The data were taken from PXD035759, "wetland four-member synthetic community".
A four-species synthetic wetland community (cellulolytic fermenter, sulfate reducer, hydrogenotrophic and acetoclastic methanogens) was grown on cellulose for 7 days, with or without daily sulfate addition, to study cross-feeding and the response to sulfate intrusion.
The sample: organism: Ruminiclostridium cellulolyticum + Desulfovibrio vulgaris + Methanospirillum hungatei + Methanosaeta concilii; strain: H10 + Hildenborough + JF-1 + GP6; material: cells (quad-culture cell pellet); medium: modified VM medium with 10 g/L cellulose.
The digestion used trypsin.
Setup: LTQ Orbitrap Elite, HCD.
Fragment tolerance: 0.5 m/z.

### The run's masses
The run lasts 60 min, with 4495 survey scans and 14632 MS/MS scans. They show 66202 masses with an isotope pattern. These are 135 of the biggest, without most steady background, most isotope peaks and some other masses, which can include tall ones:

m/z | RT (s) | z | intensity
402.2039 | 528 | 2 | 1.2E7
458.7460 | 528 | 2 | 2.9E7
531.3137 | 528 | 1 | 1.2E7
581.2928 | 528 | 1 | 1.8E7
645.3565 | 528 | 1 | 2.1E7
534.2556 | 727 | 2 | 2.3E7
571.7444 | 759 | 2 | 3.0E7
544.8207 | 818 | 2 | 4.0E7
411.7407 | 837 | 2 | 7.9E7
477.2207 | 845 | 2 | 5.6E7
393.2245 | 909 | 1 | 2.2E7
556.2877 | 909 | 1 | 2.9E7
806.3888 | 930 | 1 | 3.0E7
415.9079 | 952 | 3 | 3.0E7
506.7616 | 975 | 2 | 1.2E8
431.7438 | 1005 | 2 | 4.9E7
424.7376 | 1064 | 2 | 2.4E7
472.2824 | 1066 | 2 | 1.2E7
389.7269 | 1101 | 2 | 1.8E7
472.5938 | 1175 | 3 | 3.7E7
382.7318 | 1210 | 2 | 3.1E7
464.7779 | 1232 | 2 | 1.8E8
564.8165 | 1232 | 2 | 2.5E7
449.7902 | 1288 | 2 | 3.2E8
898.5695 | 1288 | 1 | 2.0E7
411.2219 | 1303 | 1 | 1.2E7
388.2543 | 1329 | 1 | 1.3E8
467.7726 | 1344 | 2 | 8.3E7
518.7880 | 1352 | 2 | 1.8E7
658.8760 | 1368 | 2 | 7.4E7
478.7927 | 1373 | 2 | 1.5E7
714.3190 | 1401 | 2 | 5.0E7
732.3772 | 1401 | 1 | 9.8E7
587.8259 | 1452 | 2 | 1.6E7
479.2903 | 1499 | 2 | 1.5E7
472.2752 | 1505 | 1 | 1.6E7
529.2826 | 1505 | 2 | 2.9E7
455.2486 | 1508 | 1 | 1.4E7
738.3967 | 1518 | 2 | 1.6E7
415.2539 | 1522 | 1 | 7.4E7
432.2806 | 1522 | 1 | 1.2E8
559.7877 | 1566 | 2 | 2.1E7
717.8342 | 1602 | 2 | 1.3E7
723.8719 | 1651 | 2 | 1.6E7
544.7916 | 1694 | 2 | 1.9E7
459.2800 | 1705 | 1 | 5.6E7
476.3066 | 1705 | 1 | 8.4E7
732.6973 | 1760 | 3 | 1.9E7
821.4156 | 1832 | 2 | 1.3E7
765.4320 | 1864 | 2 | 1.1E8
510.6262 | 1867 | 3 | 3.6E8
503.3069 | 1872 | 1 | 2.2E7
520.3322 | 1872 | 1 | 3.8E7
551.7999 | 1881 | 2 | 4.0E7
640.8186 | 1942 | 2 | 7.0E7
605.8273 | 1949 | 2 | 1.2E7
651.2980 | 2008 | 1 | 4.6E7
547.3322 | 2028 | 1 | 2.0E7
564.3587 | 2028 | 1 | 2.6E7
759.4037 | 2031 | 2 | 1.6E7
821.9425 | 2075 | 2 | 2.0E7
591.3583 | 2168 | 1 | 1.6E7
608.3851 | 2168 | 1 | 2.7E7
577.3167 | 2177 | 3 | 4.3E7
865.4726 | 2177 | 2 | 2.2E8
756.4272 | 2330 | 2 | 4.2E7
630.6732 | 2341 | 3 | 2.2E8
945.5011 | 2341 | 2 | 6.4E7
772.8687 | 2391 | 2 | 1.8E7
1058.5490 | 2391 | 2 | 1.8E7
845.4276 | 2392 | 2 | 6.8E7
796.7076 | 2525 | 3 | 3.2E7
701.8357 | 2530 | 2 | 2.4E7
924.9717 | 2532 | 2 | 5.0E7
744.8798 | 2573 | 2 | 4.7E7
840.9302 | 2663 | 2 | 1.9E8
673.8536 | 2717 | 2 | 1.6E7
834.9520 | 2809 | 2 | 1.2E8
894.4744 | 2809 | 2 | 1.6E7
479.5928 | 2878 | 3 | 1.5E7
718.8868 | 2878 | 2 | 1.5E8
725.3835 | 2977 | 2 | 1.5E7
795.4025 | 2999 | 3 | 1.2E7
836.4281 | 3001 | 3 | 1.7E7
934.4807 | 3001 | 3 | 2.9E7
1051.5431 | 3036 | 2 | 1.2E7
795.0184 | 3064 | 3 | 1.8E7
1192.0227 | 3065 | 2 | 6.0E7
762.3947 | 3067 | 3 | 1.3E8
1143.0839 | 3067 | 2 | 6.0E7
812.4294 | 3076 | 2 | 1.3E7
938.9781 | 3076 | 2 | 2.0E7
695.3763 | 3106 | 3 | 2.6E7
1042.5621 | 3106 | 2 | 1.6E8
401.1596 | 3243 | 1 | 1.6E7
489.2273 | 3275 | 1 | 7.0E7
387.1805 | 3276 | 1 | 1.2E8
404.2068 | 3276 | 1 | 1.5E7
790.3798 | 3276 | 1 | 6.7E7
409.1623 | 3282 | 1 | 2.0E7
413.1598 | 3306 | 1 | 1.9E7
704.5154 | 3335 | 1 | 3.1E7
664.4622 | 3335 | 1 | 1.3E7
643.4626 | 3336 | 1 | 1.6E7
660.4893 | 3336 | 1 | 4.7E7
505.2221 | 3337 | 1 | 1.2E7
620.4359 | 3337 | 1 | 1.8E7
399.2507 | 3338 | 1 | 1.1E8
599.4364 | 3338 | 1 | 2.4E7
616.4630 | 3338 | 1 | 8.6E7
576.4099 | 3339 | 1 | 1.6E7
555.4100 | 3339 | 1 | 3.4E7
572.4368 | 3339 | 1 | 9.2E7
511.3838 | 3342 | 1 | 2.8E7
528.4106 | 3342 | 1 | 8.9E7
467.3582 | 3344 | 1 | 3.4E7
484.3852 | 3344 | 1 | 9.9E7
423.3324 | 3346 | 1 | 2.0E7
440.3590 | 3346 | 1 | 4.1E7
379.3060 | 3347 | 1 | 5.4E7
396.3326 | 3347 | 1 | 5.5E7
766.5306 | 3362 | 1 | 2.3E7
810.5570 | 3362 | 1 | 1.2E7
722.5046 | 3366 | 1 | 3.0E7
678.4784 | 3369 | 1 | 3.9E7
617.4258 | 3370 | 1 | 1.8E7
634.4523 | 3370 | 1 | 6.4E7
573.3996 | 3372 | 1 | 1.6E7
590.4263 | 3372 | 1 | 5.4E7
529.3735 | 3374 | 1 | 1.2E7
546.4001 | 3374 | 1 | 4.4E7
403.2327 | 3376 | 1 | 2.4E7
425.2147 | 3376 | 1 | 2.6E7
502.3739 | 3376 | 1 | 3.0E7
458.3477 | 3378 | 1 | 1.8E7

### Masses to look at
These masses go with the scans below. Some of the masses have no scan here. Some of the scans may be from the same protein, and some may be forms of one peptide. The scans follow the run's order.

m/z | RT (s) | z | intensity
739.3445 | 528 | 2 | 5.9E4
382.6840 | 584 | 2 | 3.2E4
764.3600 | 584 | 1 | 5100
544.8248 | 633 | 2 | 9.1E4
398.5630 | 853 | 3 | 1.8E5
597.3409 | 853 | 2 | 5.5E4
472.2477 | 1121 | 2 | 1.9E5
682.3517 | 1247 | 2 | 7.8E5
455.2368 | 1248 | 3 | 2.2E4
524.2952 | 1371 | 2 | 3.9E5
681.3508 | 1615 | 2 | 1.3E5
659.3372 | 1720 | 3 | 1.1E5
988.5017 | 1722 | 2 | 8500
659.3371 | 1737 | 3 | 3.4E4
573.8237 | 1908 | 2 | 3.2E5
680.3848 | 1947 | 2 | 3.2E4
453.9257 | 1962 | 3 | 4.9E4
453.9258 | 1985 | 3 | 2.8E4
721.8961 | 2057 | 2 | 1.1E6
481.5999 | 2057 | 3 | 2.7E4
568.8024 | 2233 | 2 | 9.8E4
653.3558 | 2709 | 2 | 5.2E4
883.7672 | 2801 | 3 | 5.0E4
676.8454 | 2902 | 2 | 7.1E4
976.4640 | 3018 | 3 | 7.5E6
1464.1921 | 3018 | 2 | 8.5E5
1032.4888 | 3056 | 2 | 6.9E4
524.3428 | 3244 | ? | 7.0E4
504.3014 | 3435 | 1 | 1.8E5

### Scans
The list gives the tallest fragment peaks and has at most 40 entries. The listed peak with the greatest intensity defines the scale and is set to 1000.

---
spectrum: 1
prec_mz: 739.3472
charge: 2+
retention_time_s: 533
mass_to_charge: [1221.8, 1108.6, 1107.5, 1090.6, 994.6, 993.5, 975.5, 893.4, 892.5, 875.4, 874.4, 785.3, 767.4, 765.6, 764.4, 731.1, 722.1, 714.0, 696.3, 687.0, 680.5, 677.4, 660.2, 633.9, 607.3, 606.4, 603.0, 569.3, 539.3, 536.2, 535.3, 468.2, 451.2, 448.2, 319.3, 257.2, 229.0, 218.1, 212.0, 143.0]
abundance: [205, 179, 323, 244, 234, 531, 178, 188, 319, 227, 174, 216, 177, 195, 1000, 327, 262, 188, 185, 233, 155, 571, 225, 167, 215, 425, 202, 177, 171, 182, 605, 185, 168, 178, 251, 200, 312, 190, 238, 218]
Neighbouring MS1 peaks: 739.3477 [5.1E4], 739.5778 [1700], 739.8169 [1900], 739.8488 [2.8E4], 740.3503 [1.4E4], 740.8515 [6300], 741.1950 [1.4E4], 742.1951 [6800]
Call: AANNNTQSAASETAK
Chance of being right: 99%
What each peak is:
218.1  y2
319.3  y3
448.2  y4
535.3  y5
606.4  y6
677.4  y7
764.4  y8
892.5  y9
993.5  y10
1107.5  y11
143.0  b2
257.2  b3
874.4  y9-H2O
875.4  y9-NH3
975.5  y10-H2O
468.2  b5-NH3
569.3  b6-NH3
696.3  b7-H2O
229.0  a3
536.2  y5 isotope
607.3  y6 isotope
765.6  y8 isotope
893.4  y9 isotope
994.6  y10 isotope
1108.6  y11 isotope

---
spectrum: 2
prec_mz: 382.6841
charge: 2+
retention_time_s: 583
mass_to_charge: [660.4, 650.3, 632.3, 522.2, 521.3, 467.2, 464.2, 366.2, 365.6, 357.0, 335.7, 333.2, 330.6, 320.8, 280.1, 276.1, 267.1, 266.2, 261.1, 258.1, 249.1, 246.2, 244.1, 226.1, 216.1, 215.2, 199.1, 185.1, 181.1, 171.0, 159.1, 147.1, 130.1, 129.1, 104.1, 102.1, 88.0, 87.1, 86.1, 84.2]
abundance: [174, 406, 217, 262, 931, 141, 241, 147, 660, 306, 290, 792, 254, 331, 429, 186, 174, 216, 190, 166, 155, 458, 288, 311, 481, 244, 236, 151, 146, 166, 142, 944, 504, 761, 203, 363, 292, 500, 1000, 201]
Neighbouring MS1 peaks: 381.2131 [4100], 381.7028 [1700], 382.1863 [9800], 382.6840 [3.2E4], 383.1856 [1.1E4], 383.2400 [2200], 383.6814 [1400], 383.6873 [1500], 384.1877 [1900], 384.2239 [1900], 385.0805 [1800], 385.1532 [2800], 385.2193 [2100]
Call: NEGMSVK
Chance of being right: 98%
What each peak is:
147.1  y1
246.2  y2
333.2  y3
464.2  y4
521.3  y5
261.1  y5++
650.3  y6
244.1  b2
129.1  y1-H2O
632.3  y6-H2O
226.1  b2-H2O
216.1  a2
104.1  Imm-M
522.2  y5 isotope

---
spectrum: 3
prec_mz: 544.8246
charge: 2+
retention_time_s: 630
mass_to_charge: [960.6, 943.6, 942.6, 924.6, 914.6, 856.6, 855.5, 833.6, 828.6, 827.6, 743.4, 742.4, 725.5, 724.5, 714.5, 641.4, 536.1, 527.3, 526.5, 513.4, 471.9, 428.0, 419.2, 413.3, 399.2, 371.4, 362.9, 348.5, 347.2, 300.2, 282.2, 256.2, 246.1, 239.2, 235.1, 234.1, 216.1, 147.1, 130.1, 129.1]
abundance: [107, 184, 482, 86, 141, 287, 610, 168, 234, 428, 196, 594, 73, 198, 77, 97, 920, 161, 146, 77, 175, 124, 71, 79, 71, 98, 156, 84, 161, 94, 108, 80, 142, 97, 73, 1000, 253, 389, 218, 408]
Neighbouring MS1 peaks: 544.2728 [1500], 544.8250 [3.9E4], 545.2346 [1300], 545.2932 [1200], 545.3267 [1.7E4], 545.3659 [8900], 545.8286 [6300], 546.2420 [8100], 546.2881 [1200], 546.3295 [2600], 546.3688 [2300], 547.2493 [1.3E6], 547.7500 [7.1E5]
Call: VRAVASGTISK
Chance of being right: 99%
What each peak is:
147.1  y1
234.1  y2
347.2  y3
833.6  y9
256.2  b2
641.4  b7
742.4  b8
855.5  b9
942.6  b10
471.9  b10++
129.1  y1-H2O
216.1  y2-H2O
239.2  b2-NH3
724.5  b8-H2O
924.6  b10-H2O
714.5  a8
914.6  a10
536.1  precursor-H2O++
743.4  b8 isotope
856.6  b9 isotope
943.6  b10 isotope

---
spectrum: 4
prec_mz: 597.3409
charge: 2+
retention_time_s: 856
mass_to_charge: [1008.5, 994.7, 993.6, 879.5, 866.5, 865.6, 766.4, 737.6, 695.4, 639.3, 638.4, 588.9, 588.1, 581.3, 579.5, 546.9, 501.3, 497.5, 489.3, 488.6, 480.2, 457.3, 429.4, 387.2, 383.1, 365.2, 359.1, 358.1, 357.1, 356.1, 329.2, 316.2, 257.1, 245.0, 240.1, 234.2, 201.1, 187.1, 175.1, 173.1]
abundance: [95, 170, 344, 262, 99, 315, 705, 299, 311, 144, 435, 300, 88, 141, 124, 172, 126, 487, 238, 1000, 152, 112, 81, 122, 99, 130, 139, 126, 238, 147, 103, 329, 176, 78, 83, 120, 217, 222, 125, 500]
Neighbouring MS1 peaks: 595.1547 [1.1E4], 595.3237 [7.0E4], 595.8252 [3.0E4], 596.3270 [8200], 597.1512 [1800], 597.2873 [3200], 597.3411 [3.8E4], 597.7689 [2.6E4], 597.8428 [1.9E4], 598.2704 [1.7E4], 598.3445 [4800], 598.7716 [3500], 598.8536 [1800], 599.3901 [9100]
Call: TVQQVHNLVR
Chance of being right: 99%
What each peak is:
175.1  y1
387.2  y3
501.3  y4
638.4  y5
737.6  y6
865.6  y7
993.6  y8
497.5  y8++
546.9  y9++
201.1  b2
329.2  b3
457.3  b4
257.1  y2-NH3
173.1  a2
639.3  y5 isotope
866.5  y7 isotope
994.7  y8 isotope

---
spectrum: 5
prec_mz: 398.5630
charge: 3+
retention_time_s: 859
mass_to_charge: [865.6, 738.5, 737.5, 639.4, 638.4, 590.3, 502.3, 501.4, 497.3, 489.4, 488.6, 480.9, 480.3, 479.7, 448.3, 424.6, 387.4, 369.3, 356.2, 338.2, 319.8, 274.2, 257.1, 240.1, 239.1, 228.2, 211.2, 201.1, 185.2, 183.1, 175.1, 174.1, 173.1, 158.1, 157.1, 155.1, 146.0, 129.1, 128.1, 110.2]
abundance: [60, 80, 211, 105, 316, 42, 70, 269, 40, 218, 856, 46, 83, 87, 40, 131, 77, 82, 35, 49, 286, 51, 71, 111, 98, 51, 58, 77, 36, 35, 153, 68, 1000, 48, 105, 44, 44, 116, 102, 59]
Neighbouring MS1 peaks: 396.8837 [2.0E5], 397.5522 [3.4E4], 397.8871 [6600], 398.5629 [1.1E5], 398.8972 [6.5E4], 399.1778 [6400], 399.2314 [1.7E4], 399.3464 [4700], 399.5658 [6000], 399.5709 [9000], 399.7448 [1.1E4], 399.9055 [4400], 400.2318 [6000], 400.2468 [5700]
Same neutral mass as scan 4, in a different charge state and at about the same time. Recurring here: scan 4's b2, y1, y3, y4, y5, y6, y7 and y8++.
Call: TVQQVHNLVR
Chance of being right: 99%
What each peak is:
175.1  y1
274.2  y2
387.4  y3
501.4  y4
638.4  y5
319.8  y5++
737.5  y6
865.6  y7
497.3  y8++
201.1  b2
157.1  y1-H2O
257.1  y2-NH3
183.1  b2-H2O
173.1  a2
369.3  y6++ or y3-H2O
110.2  Imm-H
502.3  y4 isotope
639.4  y5 isotope
738.5  y6 isotope

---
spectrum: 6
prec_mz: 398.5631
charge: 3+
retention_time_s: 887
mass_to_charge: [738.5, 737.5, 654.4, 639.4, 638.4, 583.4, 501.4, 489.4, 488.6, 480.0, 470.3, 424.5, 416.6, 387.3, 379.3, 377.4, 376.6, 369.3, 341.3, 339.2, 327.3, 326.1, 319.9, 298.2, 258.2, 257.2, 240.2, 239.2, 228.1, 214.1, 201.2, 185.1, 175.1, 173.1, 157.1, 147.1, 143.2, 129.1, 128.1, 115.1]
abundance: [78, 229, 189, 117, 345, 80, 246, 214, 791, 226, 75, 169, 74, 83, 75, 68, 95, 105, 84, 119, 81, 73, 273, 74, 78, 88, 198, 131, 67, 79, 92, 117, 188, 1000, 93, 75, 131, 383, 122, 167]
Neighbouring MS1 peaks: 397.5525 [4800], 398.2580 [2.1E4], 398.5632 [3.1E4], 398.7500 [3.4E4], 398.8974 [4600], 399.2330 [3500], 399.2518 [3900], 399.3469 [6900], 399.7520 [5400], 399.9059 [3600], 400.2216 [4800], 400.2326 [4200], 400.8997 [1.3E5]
The same neutral mass as scan 4, in a different charge state. Shared peaks include scan 4's b2, y1, y3, y4, y5 and y6.
Call: TVQQVHNLVR
Chance of being right: 99%
What each peak is:
175.1  y1
387.3  y3
501.4  y4
638.4  y5
319.9  y5++
737.5  y6
201.2  b2
157.1  y1-H2O
257.2  y2-NH3
173.1  a2
369.3  y6++ or y3-H2O
639.4  y5 isotope
738.5  y6 isotope

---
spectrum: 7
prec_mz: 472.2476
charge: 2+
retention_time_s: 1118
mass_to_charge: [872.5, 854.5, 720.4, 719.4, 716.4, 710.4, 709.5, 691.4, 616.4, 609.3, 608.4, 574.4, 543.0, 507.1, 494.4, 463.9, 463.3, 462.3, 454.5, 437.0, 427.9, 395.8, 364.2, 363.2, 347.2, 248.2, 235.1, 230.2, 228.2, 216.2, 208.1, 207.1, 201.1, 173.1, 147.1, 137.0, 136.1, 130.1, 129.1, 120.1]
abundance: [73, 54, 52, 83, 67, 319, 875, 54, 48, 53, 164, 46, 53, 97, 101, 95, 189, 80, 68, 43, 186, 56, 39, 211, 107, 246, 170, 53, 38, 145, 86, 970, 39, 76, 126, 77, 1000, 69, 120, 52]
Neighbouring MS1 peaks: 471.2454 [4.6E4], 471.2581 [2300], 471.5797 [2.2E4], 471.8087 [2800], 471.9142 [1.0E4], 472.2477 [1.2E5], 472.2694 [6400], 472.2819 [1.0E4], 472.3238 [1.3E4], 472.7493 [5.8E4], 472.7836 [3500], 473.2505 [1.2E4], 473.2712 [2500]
Call: AYTNFVTK
Chance of being right: 99%
What each peak is:
147.1  y1
248.2  y2
347.2  y3
494.4  y4
608.4  y5
709.5  y6
872.5  y7
437.0  y7++
235.1  b2
129.1  y1-H2O
230.2  y2-H2O
691.4  y6-H2O
854.5  y7-H2O
427.9  y7-H2O++
207.1  a2
463.3  precursor-H2O++
120.1  Imm-F
136.1  Imm-Y
609.3  y5 isotope
710.4  y6 isotope

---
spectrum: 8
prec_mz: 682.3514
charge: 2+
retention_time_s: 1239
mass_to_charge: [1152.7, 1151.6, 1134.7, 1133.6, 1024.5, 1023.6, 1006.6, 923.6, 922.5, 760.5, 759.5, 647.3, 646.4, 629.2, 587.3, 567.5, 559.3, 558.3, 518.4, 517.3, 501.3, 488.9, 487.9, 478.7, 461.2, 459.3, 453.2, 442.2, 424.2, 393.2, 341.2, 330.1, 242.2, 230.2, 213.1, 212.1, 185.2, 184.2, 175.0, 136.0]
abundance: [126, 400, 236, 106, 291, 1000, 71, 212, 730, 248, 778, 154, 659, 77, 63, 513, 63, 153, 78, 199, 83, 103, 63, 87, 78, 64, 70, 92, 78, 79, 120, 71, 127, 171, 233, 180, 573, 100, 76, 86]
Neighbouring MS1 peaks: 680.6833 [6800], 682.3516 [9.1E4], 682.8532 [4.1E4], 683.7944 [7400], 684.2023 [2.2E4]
Call: VLQTYIENNNR
Chance of being right: 99%
What each peak is:
175.0  y1
517.3  y4
646.4  y5
759.5  y6
922.5  y7
1023.6  y8
1151.6  y9
213.1  b2
341.2  b3
442.2  b4
629.2  y5-NH3
1006.6  y8-NH3
1133.6  y9-H2O
1134.7  y9-NH3
567.5  y9-H2O++
424.2  b4-H2O
587.3  b5-H2O
185.2  a2
136.0  Imm-Y
518.4  y4 isotope
647.3  y5 isotope
760.5  y6 isotope
923.6  y7 isotope
1024.5  y8 isotope
1152.7  y9 isotope

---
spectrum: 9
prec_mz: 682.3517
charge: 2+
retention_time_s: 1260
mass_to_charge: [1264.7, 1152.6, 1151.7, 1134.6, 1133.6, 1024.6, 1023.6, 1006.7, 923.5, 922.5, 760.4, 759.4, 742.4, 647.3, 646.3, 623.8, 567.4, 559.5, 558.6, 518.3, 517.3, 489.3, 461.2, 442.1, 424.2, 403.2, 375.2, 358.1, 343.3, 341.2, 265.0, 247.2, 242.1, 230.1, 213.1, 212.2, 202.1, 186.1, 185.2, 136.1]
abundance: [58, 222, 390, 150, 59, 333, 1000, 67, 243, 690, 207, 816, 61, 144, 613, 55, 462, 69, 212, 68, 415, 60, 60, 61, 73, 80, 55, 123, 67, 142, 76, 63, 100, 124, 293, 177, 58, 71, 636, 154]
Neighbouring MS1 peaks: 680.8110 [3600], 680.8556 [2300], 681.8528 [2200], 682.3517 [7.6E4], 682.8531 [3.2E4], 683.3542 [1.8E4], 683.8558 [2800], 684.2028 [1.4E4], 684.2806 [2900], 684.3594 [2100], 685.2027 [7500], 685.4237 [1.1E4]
Same precursor as scan 8 and at about the same time. The peaks in common include that scan's b3, b4, y4, y5, y6, y7, y8 and y9.
Call: VLQTYIENNNR
Chance of being right: 99%
What each peak is:
403.2  y3
517.3  y4
646.3  y5
759.4  y6
922.5  y7
1023.6  y8
1151.7  y9
1264.7  y10
213.1  b2
341.2  b3
442.1  b4
742.4  y6-NH3
1133.6  y9-H2O
1134.6  y9-NH3
567.4  y9-H2O++
623.8  y10-H2O++
424.2  b4-H2O
185.2  a2
136.1  Imm-Y
518.3  y4 isotope
647.3  y5 isotope
760.4  y6 isotope
923.5  y7 isotope
1024.6  y8 isotope
1152.6  y9 isotope

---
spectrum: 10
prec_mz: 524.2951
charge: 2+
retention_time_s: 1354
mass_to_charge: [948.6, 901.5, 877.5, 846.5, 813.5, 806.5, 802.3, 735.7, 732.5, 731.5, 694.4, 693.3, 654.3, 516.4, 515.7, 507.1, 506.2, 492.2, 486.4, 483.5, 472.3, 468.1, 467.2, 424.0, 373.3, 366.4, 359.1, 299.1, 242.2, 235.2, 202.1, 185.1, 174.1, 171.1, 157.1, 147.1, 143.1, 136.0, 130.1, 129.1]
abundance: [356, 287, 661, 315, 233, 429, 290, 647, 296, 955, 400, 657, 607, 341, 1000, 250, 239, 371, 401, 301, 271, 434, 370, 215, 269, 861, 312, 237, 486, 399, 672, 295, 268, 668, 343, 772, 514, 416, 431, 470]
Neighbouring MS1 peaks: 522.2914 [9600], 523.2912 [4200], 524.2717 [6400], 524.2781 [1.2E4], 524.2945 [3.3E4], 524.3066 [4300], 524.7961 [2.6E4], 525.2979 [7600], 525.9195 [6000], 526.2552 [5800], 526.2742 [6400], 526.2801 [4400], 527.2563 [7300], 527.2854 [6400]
Call: NSDPFKIVK
Chance of being right: 99%
What each peak is:
147.1  y1
359.1  y3
731.5  y6
366.4  y6++
846.5  y7
424.0  y7++
467.2  y8++
202.1  b2
802.3  b7
901.5  b8
129.1  y1-H2O
185.1  b2-NH3
299.1  b3-H2O
174.1  a2
515.7  precursor-H2O++
732.5  y6 isotope

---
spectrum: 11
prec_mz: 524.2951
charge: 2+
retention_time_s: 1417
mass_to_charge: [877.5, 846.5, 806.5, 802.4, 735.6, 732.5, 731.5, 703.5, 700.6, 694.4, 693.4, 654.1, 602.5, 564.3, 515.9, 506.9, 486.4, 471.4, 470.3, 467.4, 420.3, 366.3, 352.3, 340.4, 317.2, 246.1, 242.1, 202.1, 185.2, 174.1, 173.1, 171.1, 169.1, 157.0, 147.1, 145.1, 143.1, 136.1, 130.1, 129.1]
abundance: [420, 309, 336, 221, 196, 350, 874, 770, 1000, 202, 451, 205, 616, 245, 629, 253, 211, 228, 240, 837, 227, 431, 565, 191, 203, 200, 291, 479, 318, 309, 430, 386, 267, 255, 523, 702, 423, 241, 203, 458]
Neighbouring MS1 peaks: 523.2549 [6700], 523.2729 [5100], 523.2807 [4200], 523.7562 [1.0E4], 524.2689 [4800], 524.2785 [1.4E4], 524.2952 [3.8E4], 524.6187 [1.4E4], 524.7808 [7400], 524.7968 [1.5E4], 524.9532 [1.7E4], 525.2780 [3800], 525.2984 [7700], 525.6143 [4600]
The same precursor as scan 10. The peaks in common include scan 10's b2, b7, y1, y6, y6++, y7 and y8++.
Call: NSDPFKIVK
Chance of being right: 99%
What each peak is:
147.1  y1
246.1  y2
731.5  y6
366.3  y6++
846.5  y7
467.4  y8++
202.1  b2
317.2  b3
802.4  b7
129.1  y1-H2O
470.3  y4-NH3
732.5  y6 isotope

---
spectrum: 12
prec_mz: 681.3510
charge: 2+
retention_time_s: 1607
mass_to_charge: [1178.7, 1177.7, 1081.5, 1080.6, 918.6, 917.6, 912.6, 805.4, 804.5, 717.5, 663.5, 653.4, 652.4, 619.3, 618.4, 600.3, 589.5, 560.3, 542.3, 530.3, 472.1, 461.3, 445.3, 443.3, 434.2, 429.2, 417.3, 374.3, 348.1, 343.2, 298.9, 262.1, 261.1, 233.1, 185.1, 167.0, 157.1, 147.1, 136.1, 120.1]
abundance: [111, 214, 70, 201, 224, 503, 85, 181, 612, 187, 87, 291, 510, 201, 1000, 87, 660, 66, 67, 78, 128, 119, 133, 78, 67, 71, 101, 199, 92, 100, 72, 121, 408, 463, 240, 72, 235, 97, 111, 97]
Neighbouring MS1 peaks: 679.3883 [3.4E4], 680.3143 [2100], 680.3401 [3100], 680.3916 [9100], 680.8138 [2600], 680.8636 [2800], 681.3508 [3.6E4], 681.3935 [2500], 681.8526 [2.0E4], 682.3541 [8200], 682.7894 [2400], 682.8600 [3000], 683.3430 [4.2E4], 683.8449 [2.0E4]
Call: PSPYLSVPSTADK
Chance of being right: 99%
What each peak is:
147.1  y1
434.2  y4
618.4  y6
717.5  y7
804.5  y8
917.6  y9
1080.6  y10
1177.7  y11
589.5  y11++
185.1  b2
445.3  b4
600.3  y6-H2O
157.1  a2
530.3  a5
417.3  a4 or y4-NH3
136.1  Imm-Y
619.3  y6 isotope
805.4  y8 isotope
918.6  y9 isotope
1081.5  y10 isotope
1178.7  y11 isotope

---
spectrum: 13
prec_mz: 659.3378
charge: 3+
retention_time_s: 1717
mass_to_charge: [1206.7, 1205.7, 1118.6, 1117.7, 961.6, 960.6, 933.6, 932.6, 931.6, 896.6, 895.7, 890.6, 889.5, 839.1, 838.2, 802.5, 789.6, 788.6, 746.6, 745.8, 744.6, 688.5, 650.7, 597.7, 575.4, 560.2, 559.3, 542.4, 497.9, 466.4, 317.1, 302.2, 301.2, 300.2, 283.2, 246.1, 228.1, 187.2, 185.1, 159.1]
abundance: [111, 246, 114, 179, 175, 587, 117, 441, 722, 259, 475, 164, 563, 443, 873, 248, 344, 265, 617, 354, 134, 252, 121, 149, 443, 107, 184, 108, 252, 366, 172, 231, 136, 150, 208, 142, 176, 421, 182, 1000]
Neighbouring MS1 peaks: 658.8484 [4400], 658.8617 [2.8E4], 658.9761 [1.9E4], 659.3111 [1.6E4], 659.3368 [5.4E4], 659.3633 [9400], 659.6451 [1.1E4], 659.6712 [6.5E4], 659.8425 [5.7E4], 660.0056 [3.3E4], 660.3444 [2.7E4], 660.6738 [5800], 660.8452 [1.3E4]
Call: SVDPSPYLSVPSTADKQGK
Chance of being right: 90%
What each peak is:
575.4  y5
931.6  y9
466.4  y9++
1117.7  y11
745.8  y14++
497.9  y14+++
789.6  y15++
838.2  y16++
895.7  y17++
597.7  y17+++
187.2  b2
302.2  b3
688.5  y13-H2O++
159.1  a2
559.3  y11++ or y16+++
932.6  y9 isotope
1118.6  y11 isotope

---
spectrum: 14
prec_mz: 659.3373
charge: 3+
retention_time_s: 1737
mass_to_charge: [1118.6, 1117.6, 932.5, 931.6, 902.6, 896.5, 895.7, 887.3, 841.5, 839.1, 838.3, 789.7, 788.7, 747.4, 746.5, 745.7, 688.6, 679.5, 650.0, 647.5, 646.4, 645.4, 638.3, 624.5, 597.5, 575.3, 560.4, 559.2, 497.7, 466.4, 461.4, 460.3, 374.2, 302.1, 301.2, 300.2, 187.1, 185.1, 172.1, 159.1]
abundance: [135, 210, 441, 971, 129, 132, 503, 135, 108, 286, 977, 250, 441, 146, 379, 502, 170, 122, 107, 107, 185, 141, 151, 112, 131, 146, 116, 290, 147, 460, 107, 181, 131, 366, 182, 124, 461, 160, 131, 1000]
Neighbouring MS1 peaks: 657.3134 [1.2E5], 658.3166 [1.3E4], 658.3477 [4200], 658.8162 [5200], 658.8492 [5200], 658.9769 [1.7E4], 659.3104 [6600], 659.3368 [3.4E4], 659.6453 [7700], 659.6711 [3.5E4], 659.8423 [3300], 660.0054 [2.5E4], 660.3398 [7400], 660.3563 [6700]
Same precursor as scan 13 and at about the same time. Recurring here: that scan's y9, y9++, y11, y14++, y14+++, y16++, y17++ and y17+++.
Call: SVDPSPYLSVPSTADKQGK
Chance of being right: 99%
What each peak is:
460.3  y4
575.3  y5
646.4  y6
747.4  y7
931.6  y9
466.4  y9++
1117.6  y11
745.7  y14++
497.7  y14+++
838.3  y16++
895.7  y17++
597.5  y17+++
187.1  b2
302.1  b3
688.6  y13-H2O++
841.5  b8-H2O
159.1  a2
559.2  y11++ or y16+++
932.5  y9 isotope
1118.6  y11 isotope

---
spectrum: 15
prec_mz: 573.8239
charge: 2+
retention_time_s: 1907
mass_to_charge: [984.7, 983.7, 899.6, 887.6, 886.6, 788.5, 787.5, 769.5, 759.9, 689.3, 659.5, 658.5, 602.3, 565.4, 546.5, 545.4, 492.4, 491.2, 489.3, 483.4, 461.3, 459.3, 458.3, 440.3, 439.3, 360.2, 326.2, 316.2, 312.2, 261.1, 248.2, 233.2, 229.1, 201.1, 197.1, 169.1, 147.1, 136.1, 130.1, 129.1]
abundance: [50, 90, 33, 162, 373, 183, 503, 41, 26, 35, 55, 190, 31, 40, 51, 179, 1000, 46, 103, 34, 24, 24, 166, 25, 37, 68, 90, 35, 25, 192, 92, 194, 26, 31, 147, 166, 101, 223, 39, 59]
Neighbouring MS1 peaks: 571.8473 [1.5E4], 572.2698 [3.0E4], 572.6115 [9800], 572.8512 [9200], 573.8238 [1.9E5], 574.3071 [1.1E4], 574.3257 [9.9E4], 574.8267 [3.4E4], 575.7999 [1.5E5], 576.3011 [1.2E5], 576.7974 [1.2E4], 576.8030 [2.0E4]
Call: YPVEISPLTK
Chance of being right: 99%
What each peak is:
147.1  y1
248.2  y2
458.3  y4
545.4  y5
658.5  y6
787.5  y7
886.6  y8
983.7  y9
492.4  y9++
261.1  b2
360.2  b3
489.3  b4
602.3  b5
689.3  b6
899.6  b8
129.1  y1-H2O
769.5  y7-H2O
483.4  y9-H2O++
233.2  a2
461.3  a4
459.3  y4 isotope
546.5  y5 isotope
659.5  y6 isotope
788.5  y7 isotope
887.6  y8 isotope
984.7  y9 isotope

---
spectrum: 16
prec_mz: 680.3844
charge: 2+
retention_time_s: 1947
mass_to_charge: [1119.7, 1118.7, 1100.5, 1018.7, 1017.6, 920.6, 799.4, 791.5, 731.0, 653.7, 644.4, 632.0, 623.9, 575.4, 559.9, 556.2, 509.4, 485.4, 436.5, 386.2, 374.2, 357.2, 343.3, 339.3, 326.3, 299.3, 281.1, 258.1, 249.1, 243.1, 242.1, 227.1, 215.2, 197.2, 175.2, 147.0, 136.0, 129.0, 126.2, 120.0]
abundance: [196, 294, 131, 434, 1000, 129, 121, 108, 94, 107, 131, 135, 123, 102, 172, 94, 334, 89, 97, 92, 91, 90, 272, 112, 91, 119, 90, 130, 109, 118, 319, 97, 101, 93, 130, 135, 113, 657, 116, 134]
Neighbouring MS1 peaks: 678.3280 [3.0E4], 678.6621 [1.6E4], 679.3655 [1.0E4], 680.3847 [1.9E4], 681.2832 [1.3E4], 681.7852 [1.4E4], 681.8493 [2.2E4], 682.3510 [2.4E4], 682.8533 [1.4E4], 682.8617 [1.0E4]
Call: IKTPEFVEQIR
Chance of being right: 99%
What each peak is:
175.2  y1
644.4  y5
791.5  y6
920.6  y7
1017.6  y8
509.4  y8++
1118.7  y9
559.9  y9++
623.9  y10++
242.1  b2
343.3  b3
326.3  b3-NH3
120.0  Imm-F
1018.7  y8 isotope
1119.7  y9 isotope

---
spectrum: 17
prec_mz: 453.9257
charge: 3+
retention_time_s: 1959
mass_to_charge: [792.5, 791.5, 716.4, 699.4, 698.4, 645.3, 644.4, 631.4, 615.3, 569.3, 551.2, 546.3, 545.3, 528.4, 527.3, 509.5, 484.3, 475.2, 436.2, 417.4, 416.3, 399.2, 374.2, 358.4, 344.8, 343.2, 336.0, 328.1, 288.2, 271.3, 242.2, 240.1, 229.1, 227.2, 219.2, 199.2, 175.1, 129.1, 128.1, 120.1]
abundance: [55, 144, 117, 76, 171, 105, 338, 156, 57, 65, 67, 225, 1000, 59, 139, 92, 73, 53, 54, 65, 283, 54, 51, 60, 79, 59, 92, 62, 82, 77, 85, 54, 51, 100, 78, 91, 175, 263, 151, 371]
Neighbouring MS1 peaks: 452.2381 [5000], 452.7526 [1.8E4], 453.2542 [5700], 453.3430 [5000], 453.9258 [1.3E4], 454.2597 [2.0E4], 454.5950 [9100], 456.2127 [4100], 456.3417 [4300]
The same neutral mass as scan 16, in a different charge state and at about the same time. The peaks in common include scan 16's b2, b3, y1, y5, y6 and y8++.
Call: IKTPEFVEQIR
Chance of being right: 99%
What each peak is:
175.1  y1
288.2  y2
416.3  y3
545.3  y4
644.4  y5
791.5  y6
509.5  y8++
242.2  b2
343.2  b3
569.3  b5
716.4  b6
271.3  y2-NH3
527.3  y4-H2O
698.4  b6-H2O
120.1  Imm-F
417.4  y3 isotope
528.4  y4-H2O isotope
546.3  y4 isotope
645.3  y5 isotope
792.5  y6 isotope

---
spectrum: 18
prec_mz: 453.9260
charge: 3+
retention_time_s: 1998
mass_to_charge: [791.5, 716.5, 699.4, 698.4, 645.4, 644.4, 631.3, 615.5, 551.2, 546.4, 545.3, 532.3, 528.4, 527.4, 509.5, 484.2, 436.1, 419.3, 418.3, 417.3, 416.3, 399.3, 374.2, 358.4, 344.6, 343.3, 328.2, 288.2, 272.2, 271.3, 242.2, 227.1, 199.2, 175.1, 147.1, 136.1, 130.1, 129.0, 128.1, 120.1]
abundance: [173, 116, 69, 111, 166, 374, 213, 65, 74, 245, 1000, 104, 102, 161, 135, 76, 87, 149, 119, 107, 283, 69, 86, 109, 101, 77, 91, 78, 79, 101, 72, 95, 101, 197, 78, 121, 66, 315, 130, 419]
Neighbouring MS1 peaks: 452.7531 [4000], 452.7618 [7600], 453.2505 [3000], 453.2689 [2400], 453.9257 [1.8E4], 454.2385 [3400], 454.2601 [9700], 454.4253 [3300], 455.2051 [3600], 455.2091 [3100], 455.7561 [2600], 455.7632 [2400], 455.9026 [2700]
Same precursor as scan 17. Recurring here: that scan's b6, y1, y2, y3, y4, y5, y6 and y8++.
Call: IKTPEFVEQIR
Chance of being right: 99%
What each peak is:
175.1  y1
288.2  y2
416.3  y3
545.3  y4
644.4  y5
791.5  y6
509.5  y8++
242.2  b2
343.3  b3
716.5  b6
271.3  y2-NH3
698.4  b6-H2O
120.1  Imm-F
417.3  y3 isotope
546.4  y4 isotope
645.4  y5 isotope

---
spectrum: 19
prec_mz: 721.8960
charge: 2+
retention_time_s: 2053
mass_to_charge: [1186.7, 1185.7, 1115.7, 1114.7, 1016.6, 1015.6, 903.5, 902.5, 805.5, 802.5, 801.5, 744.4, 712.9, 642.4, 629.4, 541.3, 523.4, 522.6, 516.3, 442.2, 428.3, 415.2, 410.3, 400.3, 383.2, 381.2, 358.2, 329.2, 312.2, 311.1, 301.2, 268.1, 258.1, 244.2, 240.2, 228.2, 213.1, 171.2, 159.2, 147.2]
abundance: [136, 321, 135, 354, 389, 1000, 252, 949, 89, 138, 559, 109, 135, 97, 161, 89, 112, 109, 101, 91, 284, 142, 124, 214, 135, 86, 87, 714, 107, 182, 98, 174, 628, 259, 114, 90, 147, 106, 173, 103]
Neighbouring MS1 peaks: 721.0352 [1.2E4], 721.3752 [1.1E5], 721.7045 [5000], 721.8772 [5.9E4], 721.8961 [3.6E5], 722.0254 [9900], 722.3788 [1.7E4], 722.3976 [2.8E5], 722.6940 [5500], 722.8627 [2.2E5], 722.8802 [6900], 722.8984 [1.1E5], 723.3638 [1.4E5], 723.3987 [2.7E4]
Call: TGVAVLTGDLTGNPK
Chance of being right: 99%
What each peak is:
147.2  y1
244.2  y2
358.2  y3
415.2  y4
516.3  y5
629.4  y6
744.4  y7
801.5  y8
902.5  y9
1015.6  y10
1114.7  y11
1185.7  y12
159.2  b2
258.1  b3
329.2  b4
428.3  b5
541.3  b6
642.4  b7
240.2  b3-H2O
311.1  b4-H2O
410.3  b5-H2O
523.4  b6-H2O
301.2  a4
400.3  a5
712.9  precursor-H2O++
802.5  y8 isotope
903.5  y9 isotope
1016.6  y10 isotope
1115.7  y11 isotope
1186.7  y12 isotope

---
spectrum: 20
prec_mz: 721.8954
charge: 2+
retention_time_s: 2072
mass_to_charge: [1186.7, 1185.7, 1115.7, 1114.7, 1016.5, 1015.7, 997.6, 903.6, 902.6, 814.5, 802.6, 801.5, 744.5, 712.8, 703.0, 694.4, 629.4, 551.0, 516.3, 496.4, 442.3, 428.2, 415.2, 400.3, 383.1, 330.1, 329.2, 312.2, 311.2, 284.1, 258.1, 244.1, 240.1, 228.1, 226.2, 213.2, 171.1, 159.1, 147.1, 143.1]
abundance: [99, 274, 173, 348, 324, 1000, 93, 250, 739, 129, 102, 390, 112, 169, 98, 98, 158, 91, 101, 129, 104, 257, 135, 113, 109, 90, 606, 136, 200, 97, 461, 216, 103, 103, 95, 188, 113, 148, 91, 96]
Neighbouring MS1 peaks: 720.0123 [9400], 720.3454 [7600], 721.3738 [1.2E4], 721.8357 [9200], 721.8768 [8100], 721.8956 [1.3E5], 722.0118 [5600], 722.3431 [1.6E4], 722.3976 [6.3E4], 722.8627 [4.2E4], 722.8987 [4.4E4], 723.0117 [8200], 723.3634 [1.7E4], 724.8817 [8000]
The same precursor as scan 19 and at about the same time. Recurring here: scan 19's y5, y6, y7, y8, y9, y10, y11 and y12.
Call: TGVAVLTGDLTGNPK
Chance of being right: 99%
What each peak is:
147.1  y1
244.1  y2
415.2  y4
516.3  y5
629.4  y6
744.5  y7
801.5  y8
902.6  y9
1015.7  y10
1114.7  y11
1185.7  y12
159.1  b2
258.1  b3
329.2  b4
428.2  b5
814.5  b9
226.2  y2-H2O
997.6  y10-H2O
240.1  b3-H2O
311.2  b4-H2O
400.3  a5
712.8  precursor-H2O++
802.6  y8 isotope
903.6  y9 isotope
1016.5  y10 isotope
1115.7  y11 isotope
1186.7  y12 isotope

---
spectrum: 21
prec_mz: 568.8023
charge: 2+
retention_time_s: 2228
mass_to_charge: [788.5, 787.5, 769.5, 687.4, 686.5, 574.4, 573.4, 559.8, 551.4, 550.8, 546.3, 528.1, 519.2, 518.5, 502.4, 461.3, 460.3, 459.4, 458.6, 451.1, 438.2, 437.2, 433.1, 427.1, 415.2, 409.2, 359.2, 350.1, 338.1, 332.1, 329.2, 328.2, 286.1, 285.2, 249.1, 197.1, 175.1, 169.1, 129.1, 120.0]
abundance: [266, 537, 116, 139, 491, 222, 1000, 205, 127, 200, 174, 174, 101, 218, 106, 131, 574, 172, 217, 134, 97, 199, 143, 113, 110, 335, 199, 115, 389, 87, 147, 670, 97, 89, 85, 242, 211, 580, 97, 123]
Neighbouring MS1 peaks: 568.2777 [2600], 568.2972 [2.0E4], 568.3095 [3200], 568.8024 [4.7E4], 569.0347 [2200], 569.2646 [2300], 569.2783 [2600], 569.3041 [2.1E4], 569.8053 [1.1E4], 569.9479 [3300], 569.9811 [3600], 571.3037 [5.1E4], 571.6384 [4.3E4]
Call: DSM[+15.9949]TLLTALR
Chance of being right: 99%
What each peak is:
359.2  y3
460.3  y4
573.4  y5
686.5  y6
787.5  y7
350.1  b3
451.1  b4
769.5  y7-H2O
332.1  b3-H2O
433.1  b4-H2O
175.1  y1 or a2
559.8  precursor-H2O++
461.3  y4 isotope
574.4  y5 isotope
687.4  y6 isotope
788.5  y7 isotope

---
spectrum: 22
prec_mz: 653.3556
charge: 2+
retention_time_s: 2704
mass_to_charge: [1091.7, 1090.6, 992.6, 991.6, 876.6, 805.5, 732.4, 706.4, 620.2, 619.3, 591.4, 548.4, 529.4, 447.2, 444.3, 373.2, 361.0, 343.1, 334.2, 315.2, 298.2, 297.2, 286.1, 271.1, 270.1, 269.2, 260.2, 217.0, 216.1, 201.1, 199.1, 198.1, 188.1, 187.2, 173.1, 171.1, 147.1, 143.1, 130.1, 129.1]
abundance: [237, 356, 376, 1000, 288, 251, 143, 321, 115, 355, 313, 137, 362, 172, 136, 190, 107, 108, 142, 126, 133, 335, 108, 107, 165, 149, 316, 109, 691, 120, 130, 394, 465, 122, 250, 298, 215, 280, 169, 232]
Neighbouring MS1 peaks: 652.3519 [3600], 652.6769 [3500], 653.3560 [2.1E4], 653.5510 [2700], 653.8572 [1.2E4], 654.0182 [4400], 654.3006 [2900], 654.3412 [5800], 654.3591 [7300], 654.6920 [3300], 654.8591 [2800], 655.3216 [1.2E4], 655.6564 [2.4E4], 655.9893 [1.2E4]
Call: NTVDAVDFAILK
Chance of being right: 99%
What each peak is:
147.1  y1
260.2  y2
373.2  y3
444.3  y4
591.4  y5
706.4  y6
805.5  y7
876.6  y8
991.6  y9
1090.6  y10
216.1  b2
315.2  b3
129.1  y1-H2O
198.1  b2-H2O
297.2  b3-H2O
188.1  a2
992.6  y9 isotope
1091.7  y10 isotope

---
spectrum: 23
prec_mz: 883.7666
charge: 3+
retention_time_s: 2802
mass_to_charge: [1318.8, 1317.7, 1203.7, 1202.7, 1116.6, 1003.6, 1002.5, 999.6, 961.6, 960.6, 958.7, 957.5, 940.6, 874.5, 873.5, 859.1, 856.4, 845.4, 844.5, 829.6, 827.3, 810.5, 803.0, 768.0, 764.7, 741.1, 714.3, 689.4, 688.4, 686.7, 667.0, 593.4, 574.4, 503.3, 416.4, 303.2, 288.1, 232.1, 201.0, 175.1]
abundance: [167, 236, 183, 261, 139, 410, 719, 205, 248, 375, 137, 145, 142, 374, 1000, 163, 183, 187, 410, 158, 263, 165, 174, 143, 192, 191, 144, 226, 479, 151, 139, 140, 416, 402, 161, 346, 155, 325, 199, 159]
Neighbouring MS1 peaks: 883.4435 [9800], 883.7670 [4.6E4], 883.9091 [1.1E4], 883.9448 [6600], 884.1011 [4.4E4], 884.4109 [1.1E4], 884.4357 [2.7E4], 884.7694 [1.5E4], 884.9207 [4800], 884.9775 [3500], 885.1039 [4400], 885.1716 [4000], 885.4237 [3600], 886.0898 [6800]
Call: VTNSSQNIINNFDSLEGQNASIAGR
Chance of being right: 99%
What each peak is:
175.1  y1
232.1  y2
303.2  y3
416.4  y4
503.3  y5
574.4  y6
688.4  y7
873.5  y9
1002.5  y10
1202.7  y12
1317.7  y13
201.0  b2
844.5  b8
957.5  b9
667.0  b12++
768.0  b14++
856.4  y9-NH3
714.3  b7-NH3
940.6  b9-NH3
689.4  y7 isotope
845.4  b8 isotope
874.5  y9 isotope
1003.6  y10 isotope
1203.7  y12 isotope
1318.8  y13 isotope

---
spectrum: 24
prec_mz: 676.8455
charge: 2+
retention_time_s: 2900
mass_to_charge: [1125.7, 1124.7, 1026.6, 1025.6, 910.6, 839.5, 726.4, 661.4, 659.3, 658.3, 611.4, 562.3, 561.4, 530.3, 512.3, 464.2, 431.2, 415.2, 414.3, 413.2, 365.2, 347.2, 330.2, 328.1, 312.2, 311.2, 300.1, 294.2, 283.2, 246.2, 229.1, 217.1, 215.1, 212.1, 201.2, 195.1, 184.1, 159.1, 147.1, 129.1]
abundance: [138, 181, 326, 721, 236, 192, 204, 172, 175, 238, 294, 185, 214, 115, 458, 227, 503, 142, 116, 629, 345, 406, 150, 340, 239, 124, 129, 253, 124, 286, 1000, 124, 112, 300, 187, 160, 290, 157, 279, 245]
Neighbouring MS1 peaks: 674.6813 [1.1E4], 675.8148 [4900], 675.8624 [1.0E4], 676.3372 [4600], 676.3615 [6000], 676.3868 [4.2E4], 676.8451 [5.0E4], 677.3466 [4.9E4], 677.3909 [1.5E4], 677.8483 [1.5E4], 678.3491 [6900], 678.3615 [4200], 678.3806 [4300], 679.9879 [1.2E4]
Call: NNVDALDFVAFK
Chance of being right: 99%
What each peak is:
147.1  y1
294.2  y2
365.2  y3
464.2  y4
611.4  y5
726.4  y6
839.5  y7
910.6  y8
1025.6  y9
1124.7  y10
229.1  b2
328.1  b3
129.1  y1-H2O
347.2  y3-H2O
212.1  b2-NH3
311.2  b3-NH3
201.2  a2
300.1  a3
415.2  a4
1026.6  y9 isotope
1125.7  y10 isotope

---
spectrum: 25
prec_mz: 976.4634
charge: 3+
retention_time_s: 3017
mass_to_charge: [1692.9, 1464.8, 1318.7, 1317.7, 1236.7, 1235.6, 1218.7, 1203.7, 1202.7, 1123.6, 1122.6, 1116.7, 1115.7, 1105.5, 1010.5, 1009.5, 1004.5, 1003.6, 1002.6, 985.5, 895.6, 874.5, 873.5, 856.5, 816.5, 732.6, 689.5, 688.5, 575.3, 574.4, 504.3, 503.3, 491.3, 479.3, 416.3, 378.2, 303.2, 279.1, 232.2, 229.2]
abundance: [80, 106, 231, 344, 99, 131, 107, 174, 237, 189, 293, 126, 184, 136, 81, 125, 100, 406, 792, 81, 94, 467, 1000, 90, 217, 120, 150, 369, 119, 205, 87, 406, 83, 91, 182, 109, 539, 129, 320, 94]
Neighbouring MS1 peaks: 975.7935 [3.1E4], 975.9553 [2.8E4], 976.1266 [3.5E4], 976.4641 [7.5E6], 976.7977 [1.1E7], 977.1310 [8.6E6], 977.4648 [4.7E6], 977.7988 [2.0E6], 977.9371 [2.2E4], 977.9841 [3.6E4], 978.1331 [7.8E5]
Relative to scan 23, this peptide measures about 278.09 Da heavier. Shared peaks include that scan's y4, y5, y6, y7, y9, y10, y12 and y13. Shifted by that mass: that scan's b2 to 479.3 (b4 here), b8 to 1122.6 (b10 here), b9 to 1235.6 (b11 here).
Call: YDVTNSSQNIINNFDSLEGQNASIAGR
Chance of being right: 99%
What each peak is:
232.2  y2
303.2  y3
416.3  y4
503.3  y5
574.4  y6
688.5  y7
816.5  y8
873.5  y9
1002.6  y10
1115.7  y11
1202.7  y12
1317.7  y13
1464.8  y14
1692.9  y16
279.1  b2
378.2  b3
479.3  b4
895.6  b8
1009.5  b9
1122.6  b10
1235.6  b11
732.6  b13++
856.5  y9-NH3
985.5  y10-NH3
1105.5  b10-NH3
1218.7  b11-NH3
504.3  y5 isotope
689.5  y7 isotope
874.5  y9 isotope
1003.6  y10 isotope
1010.5  b9 isotope
1116.7  y11 isotope
1123.6  b10 isotope
1203.7  y12 isotope
1236.7  b11 isotope
1318.7  y13 isotope

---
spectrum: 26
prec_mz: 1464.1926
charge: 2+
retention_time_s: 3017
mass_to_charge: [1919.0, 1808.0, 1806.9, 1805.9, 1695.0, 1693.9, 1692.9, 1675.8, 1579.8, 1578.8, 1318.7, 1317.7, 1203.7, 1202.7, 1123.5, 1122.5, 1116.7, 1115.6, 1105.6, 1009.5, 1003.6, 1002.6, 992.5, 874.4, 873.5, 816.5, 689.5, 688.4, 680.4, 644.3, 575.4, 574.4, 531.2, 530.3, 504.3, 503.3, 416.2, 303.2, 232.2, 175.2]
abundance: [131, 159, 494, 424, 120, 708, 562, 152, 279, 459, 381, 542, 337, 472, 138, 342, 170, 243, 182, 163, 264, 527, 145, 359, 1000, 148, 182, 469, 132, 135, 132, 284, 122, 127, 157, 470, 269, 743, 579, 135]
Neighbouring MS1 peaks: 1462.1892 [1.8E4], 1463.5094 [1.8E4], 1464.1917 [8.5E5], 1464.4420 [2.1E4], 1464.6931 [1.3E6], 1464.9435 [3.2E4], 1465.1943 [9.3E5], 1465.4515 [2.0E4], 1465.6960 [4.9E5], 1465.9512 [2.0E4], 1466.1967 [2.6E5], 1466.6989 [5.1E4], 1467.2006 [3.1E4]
Same neutral mass as scan 25, at another charge and at about the same time. Shared peaks include scan 25's y7, y8, y9, y10, y11, y12, y13 and y16.
Call: YDVTNSSQNIINNFDSLEGQNASIAGR
Chance of being right: 99%
What each peak is:
175.2  y1
232.2  y2
303.2  y3
416.2  y4
503.3  y5
574.4  y6
688.4  y7
816.5  y8
873.5  y9
1002.6  y10
1115.6  y11
1202.7  y12
1317.7  y13
1578.8  y15
1692.9  y16
1805.9  y17
1919.0  y18
680.4  b6
1009.5  b9
1122.5  b10
1675.8  y16-NH3
992.5  b9-NH3
1105.6  b10-NH3
504.3  y5 isotope
575.4  y6 isotope
689.5  y7 isotope
874.4  y9 isotope
1003.6  y10 isotope
1116.7  y11 isotope
1123.5  b10 isotope
1203.7  y12 isotope
1318.7  y13 isotope
1579.8  y15 isotope
1693.9  y16 isotope
1806.9  y17 isotope

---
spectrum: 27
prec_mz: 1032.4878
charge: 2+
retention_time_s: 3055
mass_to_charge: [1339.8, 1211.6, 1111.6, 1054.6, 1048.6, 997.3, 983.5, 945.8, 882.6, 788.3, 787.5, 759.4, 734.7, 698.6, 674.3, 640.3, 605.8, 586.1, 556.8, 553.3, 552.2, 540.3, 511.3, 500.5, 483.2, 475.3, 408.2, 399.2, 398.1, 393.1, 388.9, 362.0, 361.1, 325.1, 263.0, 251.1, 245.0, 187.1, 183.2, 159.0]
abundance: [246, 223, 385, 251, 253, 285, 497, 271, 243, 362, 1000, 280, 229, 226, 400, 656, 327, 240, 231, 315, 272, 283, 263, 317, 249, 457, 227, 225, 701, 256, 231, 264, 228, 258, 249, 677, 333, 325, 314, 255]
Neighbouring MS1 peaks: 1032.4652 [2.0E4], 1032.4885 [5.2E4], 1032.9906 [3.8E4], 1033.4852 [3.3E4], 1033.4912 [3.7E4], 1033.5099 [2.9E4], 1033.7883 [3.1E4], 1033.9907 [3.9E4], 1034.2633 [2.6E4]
Call: IHFIEFPVQVEANGYGED
Chance of being right: 99%
What each peak is:
263.0  y2
483.2  y4
540.3  y5
251.1  b2
398.1  b3
511.3  b4
640.3  b5
787.5  b6
983.5  b8
1111.6  b9
605.8  b10++
1339.8  b11
759.4  a6
399.2  b3 isotope
788.3  b6 isotope

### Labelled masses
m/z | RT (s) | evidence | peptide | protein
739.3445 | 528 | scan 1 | AANNNTQSAASETAK | Peptidase M23 (B8I589)
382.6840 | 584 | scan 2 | NEGMSVK | lysS
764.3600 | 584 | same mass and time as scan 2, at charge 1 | NEGMSVK | lysS
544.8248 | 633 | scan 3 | VRAVASGTISK | Peptidase M23 (B8I589)
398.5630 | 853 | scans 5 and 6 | TVQQVHNLVR | fmt
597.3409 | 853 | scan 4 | TVQQVHNLVR | fmt
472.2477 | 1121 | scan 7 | AYTNFVTK | cellulase (B8I471)
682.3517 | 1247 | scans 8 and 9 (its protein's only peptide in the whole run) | VLQTYIENNNR | dapB (rests on one peptide)
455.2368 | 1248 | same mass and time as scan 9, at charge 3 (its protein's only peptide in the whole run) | VLQTYIENNNR | dapB (rests on one peptide)
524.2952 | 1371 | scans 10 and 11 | NSDPFKIVK | lysS
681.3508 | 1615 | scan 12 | PSPYLSVPSTADK | Peptidase M23 (B8I589)
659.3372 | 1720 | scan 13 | SVDPSPYLSVPSTADKQGK | Peptidase M23 (B8I589)
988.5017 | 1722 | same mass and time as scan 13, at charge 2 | SVDPSPYLSVPSTADKQGK | Peptidase M23 (B8I589)
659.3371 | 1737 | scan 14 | SVDPSPYLSVPSTADKQGK | Peptidase M23 (B8I589)
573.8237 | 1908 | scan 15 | YPVEISPLTK | lysS
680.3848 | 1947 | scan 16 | IKTPEFVEQIR | fmt
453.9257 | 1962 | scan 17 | IKTPEFVEQIR | fmt
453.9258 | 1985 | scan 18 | IKTPEFVEQIR | fmt
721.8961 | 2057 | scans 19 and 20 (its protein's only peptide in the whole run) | TGVAVLTGDLTGNPK | Endoglucanase (B8I4R4) (rests on one peptide)
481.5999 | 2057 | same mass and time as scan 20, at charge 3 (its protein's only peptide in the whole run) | TGVAVLTGDLTGNPK | Endoglucanase (B8I4R4) (rests on one peptide)
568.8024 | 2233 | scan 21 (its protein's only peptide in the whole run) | DSM[+15.9949]TLLTALR | PP-loop domain protein (B8I1Q8) (rests on one peptide)
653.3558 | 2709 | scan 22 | NTVDAVDFAILK | cellulase (B8I471)
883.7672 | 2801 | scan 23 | VTNSSQNIINNFDSLEGQNASIAGR | lysS
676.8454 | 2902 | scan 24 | NNVDALDFVAFK | cellulase (B8I471)
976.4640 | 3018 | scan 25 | YDVTNSSQNIINNFDSLEGQNASIAGR | lysS
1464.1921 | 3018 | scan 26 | YDVTNSSQNIINNFDSLEGQNASIAGR | lysS
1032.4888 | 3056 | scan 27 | IHFIEFPVQVEANGYGED | cellulase (B8I471)
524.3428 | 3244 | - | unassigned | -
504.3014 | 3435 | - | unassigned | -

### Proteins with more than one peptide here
- Scans 1, 3, 12, 13 and 14: 4 peptides of Peptidase M23 (Ccel_0282, B8I589). These scans cover residues 79-93, 163-173 and 245-263 of its 263 residues.
- Scans 2, 10, 11, 15, 23, 25 and 26: 5 peptides of Lysine--tRNA ligase (lysS, B8I5W4). These scans cover residues 34-69, 259-265 and 387-396 of its 499 residues.
- Scans 4, 5, 6, 16, 17 and 18: 2 peptides of Methionyl-tRNA formyltransferase (fmt, B8I255). These scans cover residues 65-75 and 216-225 of its 312 residues.
- Scans 7, 22, 24 and 27: 4 peptides of cellulase (Ccel_2162, B8I471). These scans cover residues 49-60, 80-91, 342-349 and 394-411 of its 436 residues.